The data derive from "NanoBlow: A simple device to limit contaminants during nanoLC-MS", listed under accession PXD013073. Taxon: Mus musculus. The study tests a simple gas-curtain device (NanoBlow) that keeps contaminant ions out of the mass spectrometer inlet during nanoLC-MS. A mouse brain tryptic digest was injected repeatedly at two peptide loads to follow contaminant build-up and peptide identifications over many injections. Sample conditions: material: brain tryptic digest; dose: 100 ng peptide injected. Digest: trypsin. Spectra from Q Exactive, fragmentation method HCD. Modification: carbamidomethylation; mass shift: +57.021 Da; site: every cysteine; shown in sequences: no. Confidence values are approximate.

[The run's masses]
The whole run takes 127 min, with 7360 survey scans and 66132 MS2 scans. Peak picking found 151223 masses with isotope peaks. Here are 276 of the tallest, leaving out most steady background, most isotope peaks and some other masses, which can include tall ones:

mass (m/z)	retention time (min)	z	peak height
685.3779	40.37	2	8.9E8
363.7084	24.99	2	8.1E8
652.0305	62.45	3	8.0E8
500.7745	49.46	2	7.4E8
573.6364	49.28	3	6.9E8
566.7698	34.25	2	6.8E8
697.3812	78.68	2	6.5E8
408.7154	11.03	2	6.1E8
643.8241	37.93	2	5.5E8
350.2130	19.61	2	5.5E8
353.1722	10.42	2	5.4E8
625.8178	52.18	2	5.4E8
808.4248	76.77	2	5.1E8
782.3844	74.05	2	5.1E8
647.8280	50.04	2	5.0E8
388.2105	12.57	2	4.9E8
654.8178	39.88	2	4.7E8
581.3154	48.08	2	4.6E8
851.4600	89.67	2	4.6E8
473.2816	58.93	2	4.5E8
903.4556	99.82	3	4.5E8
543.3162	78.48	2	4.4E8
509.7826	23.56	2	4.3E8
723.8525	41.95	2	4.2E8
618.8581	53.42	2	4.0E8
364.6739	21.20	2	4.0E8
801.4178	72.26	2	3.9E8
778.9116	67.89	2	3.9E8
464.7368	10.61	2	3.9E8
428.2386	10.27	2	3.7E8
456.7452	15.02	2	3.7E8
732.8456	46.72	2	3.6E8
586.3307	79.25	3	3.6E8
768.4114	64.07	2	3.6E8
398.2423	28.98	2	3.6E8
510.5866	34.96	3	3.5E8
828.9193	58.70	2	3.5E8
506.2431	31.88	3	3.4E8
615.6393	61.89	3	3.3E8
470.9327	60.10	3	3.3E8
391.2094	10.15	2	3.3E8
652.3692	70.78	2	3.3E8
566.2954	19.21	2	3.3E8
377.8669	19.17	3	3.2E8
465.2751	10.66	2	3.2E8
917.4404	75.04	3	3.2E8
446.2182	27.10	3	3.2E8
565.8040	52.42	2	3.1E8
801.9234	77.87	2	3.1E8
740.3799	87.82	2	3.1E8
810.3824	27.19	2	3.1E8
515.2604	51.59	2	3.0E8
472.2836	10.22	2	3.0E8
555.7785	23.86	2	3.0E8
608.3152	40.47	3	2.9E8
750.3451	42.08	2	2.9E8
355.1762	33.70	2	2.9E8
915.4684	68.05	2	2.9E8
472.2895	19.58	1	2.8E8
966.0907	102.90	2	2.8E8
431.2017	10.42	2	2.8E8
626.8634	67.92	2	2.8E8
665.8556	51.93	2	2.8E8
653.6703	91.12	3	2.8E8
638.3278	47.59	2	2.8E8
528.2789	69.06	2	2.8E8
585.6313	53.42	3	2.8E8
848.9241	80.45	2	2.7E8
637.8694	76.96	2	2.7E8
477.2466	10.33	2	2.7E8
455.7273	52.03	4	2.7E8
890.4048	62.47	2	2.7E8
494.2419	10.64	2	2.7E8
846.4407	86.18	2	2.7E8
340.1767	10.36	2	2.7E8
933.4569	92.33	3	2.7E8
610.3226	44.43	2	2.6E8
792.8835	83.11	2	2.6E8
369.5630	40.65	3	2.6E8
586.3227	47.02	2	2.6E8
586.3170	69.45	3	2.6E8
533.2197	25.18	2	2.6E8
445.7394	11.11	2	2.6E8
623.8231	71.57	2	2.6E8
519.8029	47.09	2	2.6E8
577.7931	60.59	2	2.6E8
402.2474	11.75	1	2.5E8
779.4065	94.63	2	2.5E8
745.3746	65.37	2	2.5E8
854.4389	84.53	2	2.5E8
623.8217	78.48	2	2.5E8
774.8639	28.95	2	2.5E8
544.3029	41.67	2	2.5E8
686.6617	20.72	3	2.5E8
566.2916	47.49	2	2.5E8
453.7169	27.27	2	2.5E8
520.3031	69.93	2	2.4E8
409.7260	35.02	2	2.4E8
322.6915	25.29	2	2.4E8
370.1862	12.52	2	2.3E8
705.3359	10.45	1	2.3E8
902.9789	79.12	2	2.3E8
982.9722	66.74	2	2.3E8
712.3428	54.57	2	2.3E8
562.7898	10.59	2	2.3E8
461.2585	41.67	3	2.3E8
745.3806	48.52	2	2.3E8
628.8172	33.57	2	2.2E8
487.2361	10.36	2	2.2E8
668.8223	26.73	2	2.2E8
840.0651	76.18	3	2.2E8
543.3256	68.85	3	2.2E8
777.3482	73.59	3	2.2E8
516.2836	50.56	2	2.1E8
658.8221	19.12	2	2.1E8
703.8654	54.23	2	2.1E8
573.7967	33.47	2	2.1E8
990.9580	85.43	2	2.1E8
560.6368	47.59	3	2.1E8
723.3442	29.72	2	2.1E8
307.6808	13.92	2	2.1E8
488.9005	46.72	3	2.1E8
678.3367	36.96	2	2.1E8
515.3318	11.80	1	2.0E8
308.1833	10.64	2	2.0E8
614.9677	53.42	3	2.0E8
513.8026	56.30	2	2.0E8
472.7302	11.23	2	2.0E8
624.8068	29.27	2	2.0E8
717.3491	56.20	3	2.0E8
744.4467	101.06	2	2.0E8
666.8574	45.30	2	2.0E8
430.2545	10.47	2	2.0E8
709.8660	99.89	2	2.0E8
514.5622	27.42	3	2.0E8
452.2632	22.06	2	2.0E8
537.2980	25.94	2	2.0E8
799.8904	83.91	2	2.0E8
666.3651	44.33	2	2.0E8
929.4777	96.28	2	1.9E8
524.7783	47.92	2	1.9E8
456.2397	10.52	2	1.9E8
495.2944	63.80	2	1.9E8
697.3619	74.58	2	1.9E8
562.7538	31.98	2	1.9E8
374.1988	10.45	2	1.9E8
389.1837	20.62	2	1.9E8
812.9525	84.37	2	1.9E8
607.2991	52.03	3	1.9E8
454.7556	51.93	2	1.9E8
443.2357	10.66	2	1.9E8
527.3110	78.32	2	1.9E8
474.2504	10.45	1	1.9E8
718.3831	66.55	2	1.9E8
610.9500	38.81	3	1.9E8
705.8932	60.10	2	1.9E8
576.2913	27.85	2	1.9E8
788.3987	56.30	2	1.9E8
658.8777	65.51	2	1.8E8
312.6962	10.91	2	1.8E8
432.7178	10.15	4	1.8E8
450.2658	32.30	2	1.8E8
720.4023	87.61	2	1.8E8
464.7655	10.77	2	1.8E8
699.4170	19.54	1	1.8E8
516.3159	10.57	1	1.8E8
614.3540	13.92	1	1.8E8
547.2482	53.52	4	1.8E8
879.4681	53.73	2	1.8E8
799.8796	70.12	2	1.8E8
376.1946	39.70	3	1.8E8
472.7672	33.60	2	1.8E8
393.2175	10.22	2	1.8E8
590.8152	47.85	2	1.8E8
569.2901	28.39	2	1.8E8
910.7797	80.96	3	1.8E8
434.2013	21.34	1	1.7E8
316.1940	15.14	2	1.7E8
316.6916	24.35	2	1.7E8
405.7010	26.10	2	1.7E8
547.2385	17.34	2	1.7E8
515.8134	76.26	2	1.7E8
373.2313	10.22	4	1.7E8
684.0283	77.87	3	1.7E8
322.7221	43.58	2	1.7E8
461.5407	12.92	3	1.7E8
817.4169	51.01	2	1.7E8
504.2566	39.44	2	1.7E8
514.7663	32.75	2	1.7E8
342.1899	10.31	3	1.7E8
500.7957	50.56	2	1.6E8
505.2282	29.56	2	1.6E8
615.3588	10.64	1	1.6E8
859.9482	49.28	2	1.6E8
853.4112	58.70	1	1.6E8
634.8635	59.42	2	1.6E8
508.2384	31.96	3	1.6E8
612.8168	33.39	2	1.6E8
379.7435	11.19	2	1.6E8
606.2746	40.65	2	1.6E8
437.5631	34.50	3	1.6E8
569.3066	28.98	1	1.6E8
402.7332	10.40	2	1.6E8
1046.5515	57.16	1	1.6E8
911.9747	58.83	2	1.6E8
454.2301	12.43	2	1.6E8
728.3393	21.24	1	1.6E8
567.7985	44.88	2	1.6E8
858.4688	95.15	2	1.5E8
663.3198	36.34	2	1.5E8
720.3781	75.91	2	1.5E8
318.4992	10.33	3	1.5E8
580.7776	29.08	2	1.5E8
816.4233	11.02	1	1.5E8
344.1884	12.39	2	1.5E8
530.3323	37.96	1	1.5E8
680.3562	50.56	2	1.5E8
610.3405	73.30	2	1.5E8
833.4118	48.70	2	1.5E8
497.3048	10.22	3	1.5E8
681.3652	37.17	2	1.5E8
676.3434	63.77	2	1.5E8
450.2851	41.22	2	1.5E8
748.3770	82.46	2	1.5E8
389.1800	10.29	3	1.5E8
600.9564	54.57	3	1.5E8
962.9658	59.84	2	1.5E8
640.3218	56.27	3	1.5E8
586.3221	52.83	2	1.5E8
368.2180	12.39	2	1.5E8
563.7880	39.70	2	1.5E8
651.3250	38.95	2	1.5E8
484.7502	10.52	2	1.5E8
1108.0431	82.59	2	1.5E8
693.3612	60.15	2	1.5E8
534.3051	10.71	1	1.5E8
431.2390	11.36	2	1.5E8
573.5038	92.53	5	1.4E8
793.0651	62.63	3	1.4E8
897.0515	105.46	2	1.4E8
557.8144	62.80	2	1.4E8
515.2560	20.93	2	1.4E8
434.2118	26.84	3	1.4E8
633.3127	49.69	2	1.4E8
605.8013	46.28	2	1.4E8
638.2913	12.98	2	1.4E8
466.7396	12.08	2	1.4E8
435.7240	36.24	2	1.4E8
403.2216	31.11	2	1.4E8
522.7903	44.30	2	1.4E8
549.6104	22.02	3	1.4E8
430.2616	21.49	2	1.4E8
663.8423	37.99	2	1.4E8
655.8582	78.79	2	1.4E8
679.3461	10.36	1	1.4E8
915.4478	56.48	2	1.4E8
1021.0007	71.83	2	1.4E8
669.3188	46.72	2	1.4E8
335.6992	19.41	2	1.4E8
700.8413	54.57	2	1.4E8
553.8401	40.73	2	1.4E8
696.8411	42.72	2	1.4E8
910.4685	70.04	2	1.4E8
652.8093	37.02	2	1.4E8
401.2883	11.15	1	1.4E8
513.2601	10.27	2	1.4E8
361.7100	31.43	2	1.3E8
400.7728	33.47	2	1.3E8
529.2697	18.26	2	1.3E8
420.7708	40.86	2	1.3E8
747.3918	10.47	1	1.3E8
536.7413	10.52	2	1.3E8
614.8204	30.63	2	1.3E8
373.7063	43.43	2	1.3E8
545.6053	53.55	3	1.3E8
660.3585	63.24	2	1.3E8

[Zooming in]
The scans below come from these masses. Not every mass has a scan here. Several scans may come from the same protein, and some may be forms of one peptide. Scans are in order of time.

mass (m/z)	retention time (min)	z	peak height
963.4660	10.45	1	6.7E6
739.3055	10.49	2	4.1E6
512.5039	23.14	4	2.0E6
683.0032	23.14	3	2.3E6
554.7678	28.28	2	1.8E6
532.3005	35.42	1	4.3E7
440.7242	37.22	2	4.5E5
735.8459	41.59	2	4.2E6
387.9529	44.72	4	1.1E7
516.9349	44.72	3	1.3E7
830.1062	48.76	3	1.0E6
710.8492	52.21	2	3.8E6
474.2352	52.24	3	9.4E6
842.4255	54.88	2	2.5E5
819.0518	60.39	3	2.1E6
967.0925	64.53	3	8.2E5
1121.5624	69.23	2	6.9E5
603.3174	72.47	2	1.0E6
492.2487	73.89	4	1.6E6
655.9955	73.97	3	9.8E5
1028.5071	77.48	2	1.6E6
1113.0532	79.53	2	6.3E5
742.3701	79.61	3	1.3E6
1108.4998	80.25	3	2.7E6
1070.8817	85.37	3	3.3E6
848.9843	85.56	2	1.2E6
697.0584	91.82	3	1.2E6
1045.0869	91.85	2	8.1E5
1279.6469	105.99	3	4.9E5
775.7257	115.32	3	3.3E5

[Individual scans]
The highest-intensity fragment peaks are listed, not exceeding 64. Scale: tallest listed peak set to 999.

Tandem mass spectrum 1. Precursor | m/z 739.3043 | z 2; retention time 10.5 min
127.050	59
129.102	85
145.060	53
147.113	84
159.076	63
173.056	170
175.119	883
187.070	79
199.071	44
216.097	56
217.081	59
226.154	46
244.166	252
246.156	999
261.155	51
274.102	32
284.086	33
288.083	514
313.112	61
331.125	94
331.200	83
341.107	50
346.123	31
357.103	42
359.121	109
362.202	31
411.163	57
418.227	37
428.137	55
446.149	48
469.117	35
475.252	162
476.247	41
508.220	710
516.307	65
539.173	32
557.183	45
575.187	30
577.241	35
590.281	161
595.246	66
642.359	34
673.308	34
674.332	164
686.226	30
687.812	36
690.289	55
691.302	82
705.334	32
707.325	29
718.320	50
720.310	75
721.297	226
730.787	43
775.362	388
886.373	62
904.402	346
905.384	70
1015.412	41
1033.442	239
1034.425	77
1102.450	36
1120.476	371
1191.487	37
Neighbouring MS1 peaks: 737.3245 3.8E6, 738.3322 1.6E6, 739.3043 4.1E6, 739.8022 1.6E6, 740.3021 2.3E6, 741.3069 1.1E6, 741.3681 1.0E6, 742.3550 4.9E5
Labelled peaks:
147.113 y1
244.166 y2
331.200 y3
418.227 y4
475.252 y5
173.056 b2
288.083 b3
359.121 b4
446.149 b5
129.102 y1-H2O
226.154 y2-H2O
508.220 y10-NH3++
341.107 b4-H2O
428.137 b5-H2O
557.183 b6-H2O
686.226 b7-H2O
145.060 a2
331.125 a4
730.787 precursor-NH3++
274.102 internal-DAS
346.123 internal-SEE
ID: GDDASEEGQNGSSPK
ID confidence: 99%
Alternative assignments: none in contention

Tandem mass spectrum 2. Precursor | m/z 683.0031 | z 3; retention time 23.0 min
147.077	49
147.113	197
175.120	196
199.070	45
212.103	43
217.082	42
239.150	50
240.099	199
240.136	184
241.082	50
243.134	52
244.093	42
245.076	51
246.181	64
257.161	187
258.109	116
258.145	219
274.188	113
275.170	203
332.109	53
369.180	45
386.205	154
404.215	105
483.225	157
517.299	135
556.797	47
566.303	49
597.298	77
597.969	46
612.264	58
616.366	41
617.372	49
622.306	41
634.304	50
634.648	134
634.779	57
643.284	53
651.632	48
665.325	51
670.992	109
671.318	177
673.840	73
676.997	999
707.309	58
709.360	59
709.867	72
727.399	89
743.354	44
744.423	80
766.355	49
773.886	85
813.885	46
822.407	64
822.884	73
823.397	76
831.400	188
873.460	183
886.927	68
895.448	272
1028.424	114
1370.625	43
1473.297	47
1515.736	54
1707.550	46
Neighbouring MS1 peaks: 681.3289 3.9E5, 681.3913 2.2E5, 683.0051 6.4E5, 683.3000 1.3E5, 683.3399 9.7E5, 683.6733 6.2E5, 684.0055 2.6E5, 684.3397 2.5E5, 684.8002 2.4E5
Labelled peaks:
147.113 y1
275.170 y2
404.215 y3
517.299 y4
616.366 y5
744.423 y6
873.460 y7
673.840 y11++
709.360 y12++
773.886 y13++
831.400 y14++
895.448 y15++
597.298 y15+++
258.109 b2
386.205 b3
822.407 b14++
886.927 b15++
257.161 y2-H2O
258.145 y2-NH3
727.399 y6-NH3
556.797 y9-H2O++
665.325 y11-NH3++
822.884 y14-NH3++
240.099 b2-H2O
241.082 b2-NH3
369.180 b3-NH3
483.225 b4-H2O
612.264 b5-H2O
1028.424 b9-H2O
643.284 b11-H2O++
707.309 b12-H2O++
813.885 b14-NH3++
676.997 precursor-H2O+++
199.070 internal-SE-H2O
217.082 internal-SE
243.134 internal-LE
245.076 internal-DE
709.867 y12++ iso1
ID: EQKDEASEEKEQVLEQK
ID confidence: 99%
Alternative assignments: none in contention

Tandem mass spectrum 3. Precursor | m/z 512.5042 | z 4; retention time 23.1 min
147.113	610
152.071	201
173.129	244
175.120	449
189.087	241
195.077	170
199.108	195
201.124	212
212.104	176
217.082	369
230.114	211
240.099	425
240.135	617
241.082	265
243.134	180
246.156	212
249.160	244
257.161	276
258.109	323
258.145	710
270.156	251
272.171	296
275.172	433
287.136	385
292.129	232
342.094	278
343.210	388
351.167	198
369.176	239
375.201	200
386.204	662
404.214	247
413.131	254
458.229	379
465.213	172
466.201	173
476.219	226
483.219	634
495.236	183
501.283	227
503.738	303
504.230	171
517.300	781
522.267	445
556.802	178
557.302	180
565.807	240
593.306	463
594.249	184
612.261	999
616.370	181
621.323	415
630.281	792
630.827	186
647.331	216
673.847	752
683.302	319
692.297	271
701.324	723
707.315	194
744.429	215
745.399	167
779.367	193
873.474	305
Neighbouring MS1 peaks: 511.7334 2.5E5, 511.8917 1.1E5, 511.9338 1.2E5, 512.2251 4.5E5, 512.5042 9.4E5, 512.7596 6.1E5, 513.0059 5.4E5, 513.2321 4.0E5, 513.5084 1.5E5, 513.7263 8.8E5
Same neutral mass as scan 2, at another charge and at about the same time. The peaks in common include that scan's y1, y2, y3, y4, y5, y6, y7 and y11++.
Labelled peaks:
147.113 y1
275.172 y2
404.214 y3
517.300 y4
616.370 y5
744.429 y6
873.474 y7
501.283 y8++
565.807 y9++
673.847 y11++
258.109 b2
386.204 b3
630.281 b5
257.161 y2-H2O
258.145 y2-NH3
556.802 y9-H2O++
557.302 y9-NH3++
621.323 y10-H2O++
240.099 b2-H2O
241.082 b2-NH3
369.176 b3-NH3
483.219 b4-H2O
612.261 b5-H2O
683.302 b6-H2O
707.315 b12-H2O++
230.114 a2
189.087 internal-SE-CO
217.082 internal-SE
243.134 internal-LE
ID: EQKDEASEEKEQVLEQK
ID confidence: 99%
Alternative assignments: none in contention

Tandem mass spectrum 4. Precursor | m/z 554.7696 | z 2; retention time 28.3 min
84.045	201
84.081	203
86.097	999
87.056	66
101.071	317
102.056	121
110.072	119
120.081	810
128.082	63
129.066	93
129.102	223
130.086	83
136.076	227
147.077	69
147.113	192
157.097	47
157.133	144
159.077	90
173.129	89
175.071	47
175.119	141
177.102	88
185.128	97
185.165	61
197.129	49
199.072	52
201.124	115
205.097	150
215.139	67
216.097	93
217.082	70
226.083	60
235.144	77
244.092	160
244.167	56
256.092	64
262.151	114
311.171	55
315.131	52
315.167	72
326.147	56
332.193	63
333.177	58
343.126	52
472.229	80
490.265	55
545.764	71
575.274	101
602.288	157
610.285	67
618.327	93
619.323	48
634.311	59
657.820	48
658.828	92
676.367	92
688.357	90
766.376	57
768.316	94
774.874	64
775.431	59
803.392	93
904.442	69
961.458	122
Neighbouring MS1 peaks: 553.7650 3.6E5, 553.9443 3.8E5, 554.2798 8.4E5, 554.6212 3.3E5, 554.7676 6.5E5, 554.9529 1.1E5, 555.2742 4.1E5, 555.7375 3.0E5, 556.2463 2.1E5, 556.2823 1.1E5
Labelled peaks:
147.113 y1
333.177 y3
575.274 y5
688.357 y6
803.392 y7
904.442 y8
961.458 y9
205.097 b2
129.102 y1-H2O
130.086 y1-NH3
315.167 y3-H2O
472.229 y9-H2O++
177.102 a2
545.764 precursor-H2O++
315.131 internal-QGE
84.045 imm(E-H2O)
84.081 imm(K-NH3)
86.097 imm(L/I)
87.056 imm(N)
101.071 imm(Q)
102.056 imm(E)
120.081 imm(F)
ID: FGTDLNQGEK
ID confidence: 99%
Alternative assignments: none in contention

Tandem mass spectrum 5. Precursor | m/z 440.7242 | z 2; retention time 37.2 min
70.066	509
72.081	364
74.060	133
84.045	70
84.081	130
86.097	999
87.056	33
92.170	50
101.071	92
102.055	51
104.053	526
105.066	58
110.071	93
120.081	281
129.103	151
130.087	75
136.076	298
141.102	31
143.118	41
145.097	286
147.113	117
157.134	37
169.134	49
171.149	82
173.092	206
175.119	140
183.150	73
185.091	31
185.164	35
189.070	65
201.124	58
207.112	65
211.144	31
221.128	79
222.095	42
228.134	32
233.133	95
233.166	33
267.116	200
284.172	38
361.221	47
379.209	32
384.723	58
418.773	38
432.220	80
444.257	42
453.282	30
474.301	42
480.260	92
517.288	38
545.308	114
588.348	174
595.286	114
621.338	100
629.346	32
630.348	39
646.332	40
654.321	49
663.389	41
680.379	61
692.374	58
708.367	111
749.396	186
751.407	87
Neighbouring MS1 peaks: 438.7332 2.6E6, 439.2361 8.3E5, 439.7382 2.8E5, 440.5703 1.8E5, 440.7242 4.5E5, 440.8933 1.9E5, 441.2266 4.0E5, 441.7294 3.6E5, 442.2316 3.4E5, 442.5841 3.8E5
Labelled peaks:
175.119 y1
432.220 y3
545.308 y4
692.374 y5
749.396 y6
189.070 b2
84.045 imm(E-H2O)
86.097 imm(L/I)
101.071 imm(Q)
102.055 imm(E)
104.053 imm(M)
120.081 imm(F)
ID: MGFIQER
ID confidence: 75%
Alternative assignments: other (25%)

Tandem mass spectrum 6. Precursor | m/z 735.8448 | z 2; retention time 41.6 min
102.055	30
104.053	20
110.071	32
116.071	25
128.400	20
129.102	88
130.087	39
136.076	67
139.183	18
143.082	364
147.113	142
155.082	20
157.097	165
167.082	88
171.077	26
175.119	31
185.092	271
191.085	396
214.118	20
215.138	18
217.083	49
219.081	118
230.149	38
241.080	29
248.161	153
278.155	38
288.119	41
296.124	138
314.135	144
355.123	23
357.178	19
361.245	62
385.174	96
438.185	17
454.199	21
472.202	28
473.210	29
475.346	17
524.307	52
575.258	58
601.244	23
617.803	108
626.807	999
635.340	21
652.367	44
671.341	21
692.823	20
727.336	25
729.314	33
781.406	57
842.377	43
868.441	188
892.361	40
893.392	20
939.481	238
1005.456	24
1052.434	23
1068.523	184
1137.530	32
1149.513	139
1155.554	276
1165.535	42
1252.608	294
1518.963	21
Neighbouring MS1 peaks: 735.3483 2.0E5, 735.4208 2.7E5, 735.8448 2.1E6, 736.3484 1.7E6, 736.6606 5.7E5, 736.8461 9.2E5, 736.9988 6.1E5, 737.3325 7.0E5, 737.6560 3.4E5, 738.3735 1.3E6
Labelled peaks:
147.113 y1
248.161 y2
361.245 y3
524.307 y4
652.367 y5
781.406 y6
868.441 y7
939.481 y8
1068.523 y9
1155.554 y10
1252.608 y11
626.807 y11++
219.081 b2
129.102 y1-H2O
130.087 y1-NH3
230.149 y2-H2O
635.340 y5-NH3
617.803 y11-H2O++
191.085 a2
727.336 precursor-NH3++
157.097 internal-PS-CO
167.082 internal-PS-H2O
185.092 internal-PS
215.138 internal-LT
217.083 internal-SE
288.119 internal-SEA
296.124 internal-PSE-H2O
314.135 internal-PSE
385.174 internal-PSEA
472.202 internal-PSEAS
601.244 internal-PSEASE
102.055 imm(E)
104.053 imm(M)
136.076 imm(Y)
ID: SMPSEASEQYLTK
ID confidence: 99%
Alternative assignments: none in contention

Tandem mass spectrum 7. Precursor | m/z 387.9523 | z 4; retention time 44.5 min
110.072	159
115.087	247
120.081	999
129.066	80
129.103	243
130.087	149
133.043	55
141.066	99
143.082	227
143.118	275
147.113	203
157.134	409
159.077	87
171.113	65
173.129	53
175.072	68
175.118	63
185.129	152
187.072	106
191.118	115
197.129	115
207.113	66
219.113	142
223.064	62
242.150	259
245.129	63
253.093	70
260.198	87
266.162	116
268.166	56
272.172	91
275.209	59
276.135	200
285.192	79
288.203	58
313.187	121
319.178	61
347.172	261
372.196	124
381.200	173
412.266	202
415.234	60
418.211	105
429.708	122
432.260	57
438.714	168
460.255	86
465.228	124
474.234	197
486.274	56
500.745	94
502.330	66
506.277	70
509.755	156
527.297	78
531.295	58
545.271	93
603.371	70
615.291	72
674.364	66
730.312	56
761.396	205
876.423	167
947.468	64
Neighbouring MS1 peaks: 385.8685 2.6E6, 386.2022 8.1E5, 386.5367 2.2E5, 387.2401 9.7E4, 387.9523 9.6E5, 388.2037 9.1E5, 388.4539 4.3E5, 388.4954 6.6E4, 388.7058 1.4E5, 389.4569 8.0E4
Labelled peaks:
147.113 y1
275.209 y2
412.266 y3
527.297 y4
674.364 y5
761.396 y6
381.200 y6++
876.423 y7
438.714 y7++
947.468 y8
474.234 y8++
509.755 y9++
545.271 y10++
185.129 b2
242.150 b3
313.187 b4
460.255 b5
531.295 b6
129.103 y1-H2O
130.087 y1-NH3
372.196 y6-H2O++
429.708 y7-H2O++
465.228 y8-H2O++
500.745 y9-H2O++
157.134 a2
285.192 a4
432.260 a5
115.087 internal-AA-CO
129.066 internal-GA
143.082 internal-AA
143.118 internal-IG-CO
159.077 internal-AD-CO
171.113 internal-IG
187.072 internal-AD
191.118 internal-AF-CO
219.113 internal-AF
253.093 internal-DH
266.162 internal-HK
276.135 internal-GAF
347.172 internal-GAFA
110.072 imm(H)
120.081 imm(F)
ID: AIGAFAAADSFDHKK
ID confidence: 99%
Alternative assignments: none in contention

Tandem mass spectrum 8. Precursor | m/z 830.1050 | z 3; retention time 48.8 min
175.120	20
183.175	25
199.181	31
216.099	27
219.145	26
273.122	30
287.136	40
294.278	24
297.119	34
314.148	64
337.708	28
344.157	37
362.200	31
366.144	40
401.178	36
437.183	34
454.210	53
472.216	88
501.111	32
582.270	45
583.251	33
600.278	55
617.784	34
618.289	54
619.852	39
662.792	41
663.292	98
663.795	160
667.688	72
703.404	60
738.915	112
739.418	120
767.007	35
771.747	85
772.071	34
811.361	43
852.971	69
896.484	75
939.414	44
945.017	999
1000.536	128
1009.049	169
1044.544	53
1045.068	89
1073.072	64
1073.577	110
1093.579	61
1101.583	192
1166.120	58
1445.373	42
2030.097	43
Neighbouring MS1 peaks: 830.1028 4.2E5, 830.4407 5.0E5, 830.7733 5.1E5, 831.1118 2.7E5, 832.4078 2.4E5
Labelled peaks:
175.120 y1
703.404 y13++
738.915 y14++
852.971 y16++
896.484 y17++
945.017 y18++
1009.049 y19++
1073.072 y21++
1101.583 y22++
287.136 b3
344.157 b4
401.178 b5
472.216 b6
600.278 b7
1000.536 y19-NH3++
454.210 b6-H2O
582.270 b7-H2O
583.251 b7-NH3
314.148 internal-AQGG
739.418 y14++ iso1
1073.577 y21++ iso1
ID: SAQGGAQPSVEAPAPPRPTATQLTR
ID confidence: 90%
Alternative assignments: none in contention

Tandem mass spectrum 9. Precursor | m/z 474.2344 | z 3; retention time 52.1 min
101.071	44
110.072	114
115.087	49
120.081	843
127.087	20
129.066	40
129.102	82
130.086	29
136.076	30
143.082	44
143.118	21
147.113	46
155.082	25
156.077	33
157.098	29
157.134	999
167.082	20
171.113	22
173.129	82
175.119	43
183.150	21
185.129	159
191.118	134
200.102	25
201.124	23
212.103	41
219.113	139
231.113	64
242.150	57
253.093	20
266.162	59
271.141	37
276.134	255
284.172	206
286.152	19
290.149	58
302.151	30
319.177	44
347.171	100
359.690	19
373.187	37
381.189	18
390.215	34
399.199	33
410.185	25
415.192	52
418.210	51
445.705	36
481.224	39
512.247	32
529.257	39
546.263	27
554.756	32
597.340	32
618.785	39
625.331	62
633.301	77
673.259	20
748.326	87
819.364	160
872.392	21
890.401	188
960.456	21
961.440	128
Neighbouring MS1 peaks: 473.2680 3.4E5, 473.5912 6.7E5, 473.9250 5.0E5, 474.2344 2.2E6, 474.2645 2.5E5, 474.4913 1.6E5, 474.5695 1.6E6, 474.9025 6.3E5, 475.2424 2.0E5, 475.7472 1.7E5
Relative to scan 7, the neutral mass is about 128.10 Da lighter. Recurring here: that scan's b2, b3 and y1. Moved by the same mass: scan 7's y3 to 284.172 (y2 here), y4 to 399.199 (y3 here), y5 to 546.263 (y4 here), y6 to 633.301 (y5 here), y7 to 748.326 (y6 here).
Labelled peaks:
147.113 y1
284.172 y2
399.199 y3
200.102 y3++
546.263 y4
633.301 y5
748.326 y6
819.364 y7
410.185 y7++
890.401 y8
445.705 y8++
961.440 y9
481.224 y9++
554.756 y10++
618.785 y12++
185.129 b2
242.150 b3
129.102 y1-H2O
130.086 y1-NH3
266.162 y2-H2O
381.189 y3-H2O
872.392 y8-H2O
157.134 a2
101.071 internal-GA-CO
115.087 internal-AA-CO
129.066 internal-GA
143.082 internal-AA
143.118 internal-IG-CO
171.113 internal-IG
191.118 internal-AF-CO
219.113 internal-AF
253.093 internal-DH
276.134 internal-GAF
290.149 internal-AFA
347.171 internal-GAFA
110.072 imm(H)
120.081 imm(F)
ID: AIGAFAAADSFDHK
ID confidence: 99%
Alternative assignments: none in contention

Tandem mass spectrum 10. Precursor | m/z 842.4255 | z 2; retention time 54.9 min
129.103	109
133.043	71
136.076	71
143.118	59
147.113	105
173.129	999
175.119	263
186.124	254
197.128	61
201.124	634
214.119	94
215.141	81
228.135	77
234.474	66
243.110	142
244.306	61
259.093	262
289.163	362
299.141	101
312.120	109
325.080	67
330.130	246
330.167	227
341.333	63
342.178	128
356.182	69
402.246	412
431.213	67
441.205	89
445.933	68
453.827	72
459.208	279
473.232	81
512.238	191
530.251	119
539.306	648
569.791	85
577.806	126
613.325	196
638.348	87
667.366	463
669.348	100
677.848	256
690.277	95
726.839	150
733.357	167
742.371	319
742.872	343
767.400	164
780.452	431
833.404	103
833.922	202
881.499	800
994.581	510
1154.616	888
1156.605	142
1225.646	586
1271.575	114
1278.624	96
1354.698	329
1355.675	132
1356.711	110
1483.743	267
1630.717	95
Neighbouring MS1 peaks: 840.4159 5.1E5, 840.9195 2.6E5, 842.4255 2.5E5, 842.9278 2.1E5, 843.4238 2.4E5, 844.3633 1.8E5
Labelled peaks:
175.119 y1
289.163 y2
402.246 y3
539.306 y4
667.366 y5
780.452 y6
881.499 y7
994.581 y8
1154.616 y9
577.806 y9++
1225.646 y10
613.325 y10++
1354.698 y11
677.848 y11++
1483.743 y12
742.371 y12++
201.124 b2
330.167 b3
459.208 b4
530.251 b5
690.277 b6
733.357 y12-H2O++
441.205 b4-H2O
512.238 b5-H2O
173.129 a2
431.213 a4
833.922 precursor-NH3++
197.128 internal-LT-H2O
215.141 internal-LT
228.135 internal-LN
259.093 internal-EE
312.120 internal-EEA-H2O
330.130 internal-EEA
133.043 imm(C(cam))
742.872 y12++ iso1
ID: SIEEACLTLQHLNR
ID confidence: 99%
Alternative assignments: none in contention

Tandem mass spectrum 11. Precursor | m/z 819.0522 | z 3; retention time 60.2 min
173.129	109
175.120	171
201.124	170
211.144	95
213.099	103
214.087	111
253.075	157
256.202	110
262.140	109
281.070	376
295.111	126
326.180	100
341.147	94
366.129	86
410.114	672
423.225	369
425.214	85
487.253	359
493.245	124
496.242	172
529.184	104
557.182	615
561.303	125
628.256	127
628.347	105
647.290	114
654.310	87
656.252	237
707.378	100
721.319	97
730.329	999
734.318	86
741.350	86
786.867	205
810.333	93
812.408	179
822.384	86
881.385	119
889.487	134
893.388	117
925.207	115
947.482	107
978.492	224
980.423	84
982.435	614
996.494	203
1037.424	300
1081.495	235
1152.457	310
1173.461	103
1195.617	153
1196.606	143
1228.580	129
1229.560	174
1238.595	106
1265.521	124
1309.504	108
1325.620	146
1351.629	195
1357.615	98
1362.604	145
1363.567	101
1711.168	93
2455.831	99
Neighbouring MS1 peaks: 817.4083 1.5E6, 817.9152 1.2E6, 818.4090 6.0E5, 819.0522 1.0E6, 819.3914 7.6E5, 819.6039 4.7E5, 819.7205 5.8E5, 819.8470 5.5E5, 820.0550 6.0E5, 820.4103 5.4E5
Labelled peaks:
175.120 y1
893.388 y8
980.423 y9
1037.424 y10
1152.457 y11
1265.521 y12
1362.604 y13
730.329 y14++
822.384 y16++
812.408 b8
996.494 b10
721.319 y14-H2O++
978.492 b10-H2O
341.147 internal-QDP
423.225 internal-PPLN[+0.9840]
ID: APISLSQDPSPPLN[+0.9840]GSTTSCGPDR
ID confidence: 90%
Alternative assignments: none in contention

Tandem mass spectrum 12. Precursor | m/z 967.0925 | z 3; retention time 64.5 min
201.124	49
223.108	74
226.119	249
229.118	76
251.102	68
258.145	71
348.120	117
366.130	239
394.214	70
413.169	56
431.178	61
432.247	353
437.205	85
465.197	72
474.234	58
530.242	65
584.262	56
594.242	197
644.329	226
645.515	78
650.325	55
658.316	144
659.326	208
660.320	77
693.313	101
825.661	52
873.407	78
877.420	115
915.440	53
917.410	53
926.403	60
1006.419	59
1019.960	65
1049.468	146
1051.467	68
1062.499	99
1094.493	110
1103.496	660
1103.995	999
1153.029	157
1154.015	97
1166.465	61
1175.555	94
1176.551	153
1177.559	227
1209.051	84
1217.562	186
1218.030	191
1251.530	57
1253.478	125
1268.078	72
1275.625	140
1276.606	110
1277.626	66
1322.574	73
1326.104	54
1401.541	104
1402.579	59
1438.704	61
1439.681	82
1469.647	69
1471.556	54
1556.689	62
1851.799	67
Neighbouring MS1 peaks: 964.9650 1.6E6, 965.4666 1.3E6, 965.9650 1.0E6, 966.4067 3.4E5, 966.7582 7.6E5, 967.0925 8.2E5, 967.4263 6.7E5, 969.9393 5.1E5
Labelled peaks:
877.420 y8
1049.468 y10
1251.530 y12
1322.574 y13
1469.647 y14
1556.689 y15
1851.799 y18
926.403 y18++
1103.496 y22++
1153.029 y23++
1217.562 y24++
251.102 b2
366.130 b3
465.197 b4
594.242 b5
693.313 b6
917.410 y18-H2O++
1094.493 y22-H2O++
1209.051 y24-NH3++
348.120 b3-H2O
223.108 a2
437.205 a4
258.145 internal-ASV
431.178 internal-SDVE
1103.995 y22++ iso1
ID: YSDVEVPASVTGHSFASDGDSGTCSPLR as its M+1 isotope
ID confidence: 40%
Alternative assignments: other (60%)

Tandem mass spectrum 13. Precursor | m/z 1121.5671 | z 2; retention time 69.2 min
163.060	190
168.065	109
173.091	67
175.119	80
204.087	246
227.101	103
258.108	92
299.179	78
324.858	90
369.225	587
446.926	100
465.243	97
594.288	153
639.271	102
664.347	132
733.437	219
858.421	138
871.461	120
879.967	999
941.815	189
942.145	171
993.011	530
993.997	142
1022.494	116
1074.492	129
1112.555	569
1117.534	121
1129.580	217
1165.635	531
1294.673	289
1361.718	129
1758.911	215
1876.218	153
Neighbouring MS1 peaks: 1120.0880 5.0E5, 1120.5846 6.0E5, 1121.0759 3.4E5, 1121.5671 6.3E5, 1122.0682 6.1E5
Labelled peaks:
175.119 y1
369.225 y3
733.437 y7
1165.635 y11
1294.673 y12
1758.911 y17
879.967 y17++
993.011 y19++
258.108 b2
871.461 y17-NH3++
1112.555 precursor-H2O++
227.101 internal-EP
465.243 internal-PGPNV
594.288 internal-PGPNVE
ID: QEPEPGPNVEPSFTPPAVPPR
ID confidence: 90%
Alternative assignments: none in contention

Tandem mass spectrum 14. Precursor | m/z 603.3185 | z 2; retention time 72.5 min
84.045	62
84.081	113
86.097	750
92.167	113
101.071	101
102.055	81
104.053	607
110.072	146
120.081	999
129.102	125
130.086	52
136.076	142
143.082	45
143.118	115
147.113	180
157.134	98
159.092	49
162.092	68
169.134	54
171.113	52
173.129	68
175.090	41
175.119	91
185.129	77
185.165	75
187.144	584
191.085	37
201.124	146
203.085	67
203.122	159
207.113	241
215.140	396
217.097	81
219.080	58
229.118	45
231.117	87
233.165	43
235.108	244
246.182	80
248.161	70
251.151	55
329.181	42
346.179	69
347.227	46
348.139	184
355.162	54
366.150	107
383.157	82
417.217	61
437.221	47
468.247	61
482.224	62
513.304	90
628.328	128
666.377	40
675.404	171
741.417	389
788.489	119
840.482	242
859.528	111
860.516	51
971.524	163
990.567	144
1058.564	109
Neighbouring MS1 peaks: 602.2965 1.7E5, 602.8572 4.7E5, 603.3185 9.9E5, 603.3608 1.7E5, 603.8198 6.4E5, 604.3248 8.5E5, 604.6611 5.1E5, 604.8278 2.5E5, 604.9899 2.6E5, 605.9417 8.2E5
Labelled peaks:
147.113 y1
246.182 y2
513.304 y5
628.328 y6
741.417 y7
840.482 y8
971.524 y9
1058.564 y10
235.108 b2
366.150 b3
129.102 y1-H2O
130.086 y1-NH3
217.097 b2-H2O
348.139 b3-H2O
207.113 a2
143.118 internal-GI-CO
171.113 internal-GI
191.085 internal-SM-CO
201.124 internal-ID-CO
203.122 internal-MV-CO
219.080 internal-SM
229.118 internal-ID
231.117 internal-MV
383.157 internal-IDN[-17.0265]G
84.081 imm(K-NH3)
86.097 imm(L/I)
104.053 imm(M)
120.081 imm(F)
ID: FSMVIDN[-17.0265]GIVK
ID confidence: 70%
Alternative assignments: other (30%)

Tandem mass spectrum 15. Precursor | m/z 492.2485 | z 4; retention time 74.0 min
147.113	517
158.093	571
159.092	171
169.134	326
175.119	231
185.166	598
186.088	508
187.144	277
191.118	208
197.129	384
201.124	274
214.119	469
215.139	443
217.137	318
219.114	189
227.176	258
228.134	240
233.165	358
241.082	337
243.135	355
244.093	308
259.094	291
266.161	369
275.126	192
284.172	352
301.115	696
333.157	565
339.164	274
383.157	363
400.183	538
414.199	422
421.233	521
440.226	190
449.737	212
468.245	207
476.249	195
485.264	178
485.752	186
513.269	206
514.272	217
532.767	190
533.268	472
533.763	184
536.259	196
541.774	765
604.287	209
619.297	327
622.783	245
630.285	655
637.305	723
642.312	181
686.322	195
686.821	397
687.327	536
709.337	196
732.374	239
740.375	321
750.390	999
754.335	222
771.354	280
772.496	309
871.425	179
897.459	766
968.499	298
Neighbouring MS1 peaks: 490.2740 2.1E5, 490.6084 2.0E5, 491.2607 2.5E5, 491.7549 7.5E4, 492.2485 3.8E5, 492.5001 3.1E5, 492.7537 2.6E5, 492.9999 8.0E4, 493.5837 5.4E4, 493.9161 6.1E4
Labelled peaks:
147.113 y1
284.172 y2
421.233 y3
536.259 y4
637.305 y5
750.390 y6
897.459 y7
968.499 y8
541.774 y9++
214.119 b2
400.183 b4
513.269 b5
642.312 b6
771.354 b7
266.161 y2-H2O
619.297 y5-H2O
732.374 y6-H2O
440.226 y7-H2O++
532.767 y9-H2O++
383.157 b4-NH3
754.335 b7-NH3
301.115 internal-NEG
333.157 internal-NAF
414.199 internal-NEGL
485.264 internal-LEEI
ID: VNEGLEEINAFLTDHHK
ID confidence: 99%
Alternative assignments: none in contention

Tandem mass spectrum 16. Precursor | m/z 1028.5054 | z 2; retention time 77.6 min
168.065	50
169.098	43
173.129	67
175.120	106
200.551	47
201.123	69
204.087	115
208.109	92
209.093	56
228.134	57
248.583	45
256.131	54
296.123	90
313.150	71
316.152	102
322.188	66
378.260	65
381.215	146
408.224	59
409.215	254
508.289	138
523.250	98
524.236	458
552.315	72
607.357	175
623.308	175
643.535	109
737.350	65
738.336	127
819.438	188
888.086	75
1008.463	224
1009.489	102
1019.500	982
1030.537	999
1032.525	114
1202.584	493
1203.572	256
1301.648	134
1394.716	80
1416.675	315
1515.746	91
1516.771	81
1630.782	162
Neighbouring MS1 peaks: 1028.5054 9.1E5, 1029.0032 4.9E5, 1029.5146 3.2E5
Labelled peaks:
175.120 y1
322.188 y2
508.289 y4
607.357 y5
819.438 y7
1030.537 y9
1202.584 y11
1301.648 y12
1416.675 y13
1515.746 y14
1630.782 y15
313.150 b3
208.109 b2-H2O
209.093 b2-NH3
296.123 b3-NH3
408.224 b4-H2O
523.250 b5-H2O
524.236 b5-NH3
623.308 b6-NH3
737.350 b7-H2O
738.336 b7-NH3
1008.463 b10-H2O
1019.500 precursor-H2O++
173.129 internal-SL-CO
201.123 internal-SL
316.152 internal-SLD
ID: QPSLDVDVGDPNPDVVSFR
ID confidence: 99%
Alternative assignments: none in contention

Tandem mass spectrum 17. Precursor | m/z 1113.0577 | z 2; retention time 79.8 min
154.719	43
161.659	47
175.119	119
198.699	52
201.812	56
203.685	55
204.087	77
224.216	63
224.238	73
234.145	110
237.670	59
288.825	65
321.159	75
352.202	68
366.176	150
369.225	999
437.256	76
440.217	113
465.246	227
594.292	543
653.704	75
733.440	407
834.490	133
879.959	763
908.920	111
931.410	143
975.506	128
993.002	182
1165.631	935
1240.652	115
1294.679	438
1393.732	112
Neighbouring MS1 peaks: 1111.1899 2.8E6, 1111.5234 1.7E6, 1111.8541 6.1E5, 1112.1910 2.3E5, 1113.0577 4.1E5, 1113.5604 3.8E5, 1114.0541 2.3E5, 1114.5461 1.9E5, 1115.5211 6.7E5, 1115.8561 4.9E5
Against scan 13, this peptide measures about 17.02 Da lighter. Recurring here: scan 13's y1, y3, y7, y11, y12, y17++ and y19++.
Labelled peaks:
175.119 y1
369.225 y3
733.440 y7
834.490 y8
1165.631 y11
1294.679 y12
1393.732 y13
879.959 y17++
993.002 y19++
931.410 b9
352.202 y3-NH3
366.176 internal-PGPN
440.217 internal-PNVE
465.246 internal-PGPNV
ID: [-17.0265]-QEPEPGPNVEPSFTPPAVPPR
ID confidence: 90%
Alternative assignments: none in contention

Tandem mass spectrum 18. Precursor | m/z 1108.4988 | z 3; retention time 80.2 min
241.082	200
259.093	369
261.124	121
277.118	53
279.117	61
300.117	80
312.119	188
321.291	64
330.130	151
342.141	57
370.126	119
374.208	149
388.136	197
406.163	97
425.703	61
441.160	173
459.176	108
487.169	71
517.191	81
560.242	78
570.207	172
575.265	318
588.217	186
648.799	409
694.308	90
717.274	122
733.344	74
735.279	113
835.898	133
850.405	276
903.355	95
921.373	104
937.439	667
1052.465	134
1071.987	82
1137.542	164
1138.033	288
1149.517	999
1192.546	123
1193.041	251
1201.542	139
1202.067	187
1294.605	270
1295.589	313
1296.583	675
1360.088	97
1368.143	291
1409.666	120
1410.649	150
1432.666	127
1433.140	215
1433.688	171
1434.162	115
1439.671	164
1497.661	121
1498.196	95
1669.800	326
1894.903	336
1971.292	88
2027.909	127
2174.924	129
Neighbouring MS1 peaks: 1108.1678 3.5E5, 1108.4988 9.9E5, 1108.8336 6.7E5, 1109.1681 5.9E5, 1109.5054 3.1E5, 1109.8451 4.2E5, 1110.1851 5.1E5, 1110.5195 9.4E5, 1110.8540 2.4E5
Labelled peaks:
850.405 y8
425.703 y8++
937.439 y9
1052.465 y10
1149.517 y11
575.265 y11++
1296.583 y12
648.799 y12++
1409.666 y13
1669.800 y15
1894.903 y17
1137.542 y20++
1201.542 y21++
1294.605 y22++
1368.143 y23++
1432.666 y24++
330.130 b3
459.176 b4
588.217 b5
735.279 b6
921.373 b7
261.124 y4-NH3++
1071.987 y19-NH3++
1192.546 y21-H2O++
1193.041 y21-NH3++
312.119 b3-H2O
441.160 b4-H2O
570.207 b5-H2O
717.274 b6-H2O
903.355 b7-H2O
241.082 internal-EE-H2O
259.093 internal-EE
277.118 internal-EF
300.117 internal-PDS
370.126 internal-EEE-H2O
374.208 internal-PYI
388.136 internal-EEE
406.163 internal-EEF
ID: EAEEEFWQNQHPQPYIFPDSPGGTSFER as its M+1 isotope
ID confidence: 85%
Alternative assignments: other (15%)

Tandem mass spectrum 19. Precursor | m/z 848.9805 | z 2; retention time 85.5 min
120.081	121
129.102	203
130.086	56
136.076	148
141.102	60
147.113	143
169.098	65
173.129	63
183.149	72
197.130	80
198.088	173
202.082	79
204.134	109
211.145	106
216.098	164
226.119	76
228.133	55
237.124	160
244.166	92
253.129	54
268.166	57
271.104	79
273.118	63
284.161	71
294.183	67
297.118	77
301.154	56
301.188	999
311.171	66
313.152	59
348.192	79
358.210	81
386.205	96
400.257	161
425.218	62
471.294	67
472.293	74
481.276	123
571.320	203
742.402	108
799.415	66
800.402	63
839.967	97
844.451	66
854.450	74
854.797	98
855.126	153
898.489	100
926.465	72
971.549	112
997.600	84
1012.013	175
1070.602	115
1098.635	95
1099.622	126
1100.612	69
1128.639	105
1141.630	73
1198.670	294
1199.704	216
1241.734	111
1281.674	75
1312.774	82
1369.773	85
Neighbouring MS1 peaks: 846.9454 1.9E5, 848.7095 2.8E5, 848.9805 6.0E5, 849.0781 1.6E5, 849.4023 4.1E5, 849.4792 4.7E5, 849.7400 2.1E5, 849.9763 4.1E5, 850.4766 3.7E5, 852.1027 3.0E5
Labelled peaks:
147.113 y1
204.134 y2
301.188 y3
400.257 y4
971.549 y9
1070.602 y10
1141.630 y11
571.320 y11++
1198.670 y12
216.098 b3
386.205 b5
129.102 y1-H2O
130.086 y1-NH3
284.161 y3-NH3
198.088 b3-H2O
311.171 b4-H2O
481.276 b6-H2O
358.210 a5
839.967 precursor-H2O++
197.130 internal-VP
228.133 internal-GIG
ID: GSALGIGAVEESLIVPGK
ID confidence: 99%
Alternative assignments: none in contention

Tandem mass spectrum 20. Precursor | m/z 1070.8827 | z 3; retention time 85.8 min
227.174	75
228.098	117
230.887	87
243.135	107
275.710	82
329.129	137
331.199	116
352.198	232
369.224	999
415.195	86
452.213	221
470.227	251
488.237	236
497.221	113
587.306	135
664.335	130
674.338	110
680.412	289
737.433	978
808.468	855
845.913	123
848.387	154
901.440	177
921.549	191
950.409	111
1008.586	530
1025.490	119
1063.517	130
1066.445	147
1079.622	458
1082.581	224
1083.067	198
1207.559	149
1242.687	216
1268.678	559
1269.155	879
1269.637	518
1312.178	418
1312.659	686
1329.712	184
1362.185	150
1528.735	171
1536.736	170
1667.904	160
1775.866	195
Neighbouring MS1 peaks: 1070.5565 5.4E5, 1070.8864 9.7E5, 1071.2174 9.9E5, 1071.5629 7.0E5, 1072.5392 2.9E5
Labelled peaks:
369.224 y3
680.412 y6
737.433 y7
808.468 y8
921.549 y9
1008.586 y10
1079.622 y11
1242.687 y12
1329.712 y13
1269.155 y24++
1312.659 y25++
1362.185 y26++
243.135 b2
488.237 b5
587.306 b6
674.338 b7
1536.736 b15
352.198 y3-NH3
470.227 b5-H2O
ID: ELSSAVSPPN[+0.9840]LHSDTPTFSYASLAGPTIPPR
ID confidence: 75%
Alternative assignments: other (25%)

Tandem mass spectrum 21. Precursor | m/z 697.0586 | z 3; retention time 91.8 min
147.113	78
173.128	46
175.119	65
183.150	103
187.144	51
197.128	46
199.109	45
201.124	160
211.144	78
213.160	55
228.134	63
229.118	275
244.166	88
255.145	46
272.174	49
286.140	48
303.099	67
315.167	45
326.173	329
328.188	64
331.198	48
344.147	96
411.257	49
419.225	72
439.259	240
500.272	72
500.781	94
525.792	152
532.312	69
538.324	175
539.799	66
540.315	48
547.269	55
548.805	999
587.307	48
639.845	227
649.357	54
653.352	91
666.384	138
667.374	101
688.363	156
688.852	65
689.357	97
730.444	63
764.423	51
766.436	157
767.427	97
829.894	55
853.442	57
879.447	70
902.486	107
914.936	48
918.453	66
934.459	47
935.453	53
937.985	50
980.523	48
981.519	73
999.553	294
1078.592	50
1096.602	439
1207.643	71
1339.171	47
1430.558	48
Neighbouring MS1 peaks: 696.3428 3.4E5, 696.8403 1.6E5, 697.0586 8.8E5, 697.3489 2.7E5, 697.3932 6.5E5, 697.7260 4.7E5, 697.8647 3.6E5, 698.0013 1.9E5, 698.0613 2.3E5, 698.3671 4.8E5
Labelled peaks:
147.113 y1
244.166 y2
331.198 y3
688.363 y6
999.553 y9
1096.602 y10
548.805 y10++
229.118 b2
328.188 b3
538.324 b5
653.352 b6
766.436 b7
1078.592 y10-H2O
539.799 y10-H2O++
1207.643 y11-NH3
201.124 a2
183.150 internal-PL-CO
197.128 internal-VP
199.109 internal-PT
211.144 internal-PL
213.160 internal-LV
228.134 internal-VQ
326.173 internal-PLD
439.259 internal-PLDL
666.384 internal-PLDLVQ
ID: LDVPLDLVQPPTITQQSPK
ID confidence: 99%
Alternative assignments: none in contention

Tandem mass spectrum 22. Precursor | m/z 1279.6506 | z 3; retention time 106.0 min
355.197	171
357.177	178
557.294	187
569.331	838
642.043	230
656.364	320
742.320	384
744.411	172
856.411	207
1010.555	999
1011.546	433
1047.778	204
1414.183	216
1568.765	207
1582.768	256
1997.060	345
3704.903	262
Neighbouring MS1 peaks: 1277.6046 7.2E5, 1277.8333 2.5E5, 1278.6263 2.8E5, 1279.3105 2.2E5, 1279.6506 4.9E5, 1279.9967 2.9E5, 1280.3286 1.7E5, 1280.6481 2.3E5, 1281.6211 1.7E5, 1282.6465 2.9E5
Labelled peaks:
569.331 y5
656.364 y6
1010.555 y10
1997.060 y20
742.320 b6
1568.765 b13
355.197 internal-LPGS
357.177 internal-PSTA
557.294 internal-PSTAVT
ID: QCEPVQPVTTWEIASLPSTAVTSETLPGSLSPPVEK as its M+1 isotope
ID confidence: 60%
Alternative assignments: other (40%)

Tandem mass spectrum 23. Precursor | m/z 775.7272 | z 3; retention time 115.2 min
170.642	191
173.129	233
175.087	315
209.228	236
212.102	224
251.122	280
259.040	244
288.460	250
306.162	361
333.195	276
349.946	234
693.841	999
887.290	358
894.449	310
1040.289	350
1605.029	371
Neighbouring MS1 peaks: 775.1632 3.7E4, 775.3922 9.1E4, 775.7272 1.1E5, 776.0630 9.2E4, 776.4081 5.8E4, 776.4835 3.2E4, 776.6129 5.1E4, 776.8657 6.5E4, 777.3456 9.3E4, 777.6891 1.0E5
Labelled peaks: -
ID: unassigned

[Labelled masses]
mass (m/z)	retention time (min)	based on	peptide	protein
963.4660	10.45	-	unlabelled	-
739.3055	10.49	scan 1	GDDASEEGQNGSSPK	Add1
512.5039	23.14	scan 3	EQKDEASEEKEQVLEQK	Map1a
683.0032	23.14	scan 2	EQKDEASEEKEQVLEQK	Map1a
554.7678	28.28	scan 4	FGTDLNQGEK	Strn4
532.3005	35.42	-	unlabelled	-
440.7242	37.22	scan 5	MGFIQER (uncertain)	Por, if the peptide is right
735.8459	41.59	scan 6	SMPSEASEQYLTK	Nrcam
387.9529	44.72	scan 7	AIGAFAAADSFDHKK	Pvalb
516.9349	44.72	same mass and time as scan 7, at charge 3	AIGAFAAADSFDHKK	Pvalb
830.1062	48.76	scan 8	SAQGGAQPSVEAPAPPRPTATQLTR	Slc25a22
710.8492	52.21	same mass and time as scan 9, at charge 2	AIGAFAAADSFDHK	Pvalb
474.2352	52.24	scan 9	AIGAFAAADSFDHK	Pvalb
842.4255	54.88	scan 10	SIEEACLTLQHLNR	Map1a
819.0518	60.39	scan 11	APISLSQDPSPPLN[+0.9840]GSTTSCGPDR	Map1a
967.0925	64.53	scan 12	YSDVEVPASVTGHSFASDGDSGTCSPLR as its M+1 isotope (only a guess)	Add1, if the peptide is right
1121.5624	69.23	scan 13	QEPEPGPNVEPSFTPPAVPPR	Map1a
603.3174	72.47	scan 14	FSMVIDN[-17.0265]GIVK (uncertain)	Prdx5, if the peptide is right
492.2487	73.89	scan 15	VNEGLEEINAFLTDHHK	Plcxd3
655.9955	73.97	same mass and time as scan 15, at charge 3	VNEGLEEINAFLTDHHK	Plcxd3
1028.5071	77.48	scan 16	QPSLDVDVGDPNPDVVSFR	Pde1b
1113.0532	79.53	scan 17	[-17.0265]-QEPEPGPNVEPSFTPPAVPPR	Map1a
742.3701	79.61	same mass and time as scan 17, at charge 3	[-17.0265]-QEPEPGPNVEPSFTPPAVPPR	Map1a
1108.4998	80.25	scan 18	EAEEEFWQNQHPQPYIFPDSPGGTSFER as its M+1 isotope	Ndufb9
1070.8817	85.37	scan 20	ELSSAVSPPN[+0.9840]LHSDTPTFSYASLAGPTIPPR (uncertain)	Map1a, if the peptide is right
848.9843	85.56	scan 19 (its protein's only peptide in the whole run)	GSALGIGAVEESLIVPGK	Rap1gap (rests on one peptide)
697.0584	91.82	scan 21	LDVPLDLVQPPTITQQSPK	Nrcam
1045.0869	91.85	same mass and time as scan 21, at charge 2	LDVPLDLVQPPTITQQSPK	Nrcam
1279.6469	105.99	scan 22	QCEPVQPVTTWEIASLPSTAVTSETLPGSLSPPVEK as its M+1 isotope (uncertain)	Dlg1, if the peptide is right
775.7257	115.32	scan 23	unlabelled	-

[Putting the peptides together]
- Scans 2, 3, 10, 11, 13 and 17: 4 peptides of Microtubule-associated protein 1A (Map1a, Q9QYR6). These scans cover residues 155-168, 1510-1526 and 2018-2062 of its 2776 residues. Scan 20 may belong here too.
- Scans 6 and 21: 2 peptides of Neuronal cell adhesion molecule (Nrcam, Q810U4). These scans cover residues 30-48 and 724-736 of its 1256 residues.
- Scans 7 and 9: 2 peptides of Parvalbumin alpha (Pvalb, P32848). These scans cover residues 15-29 of its 110 residues.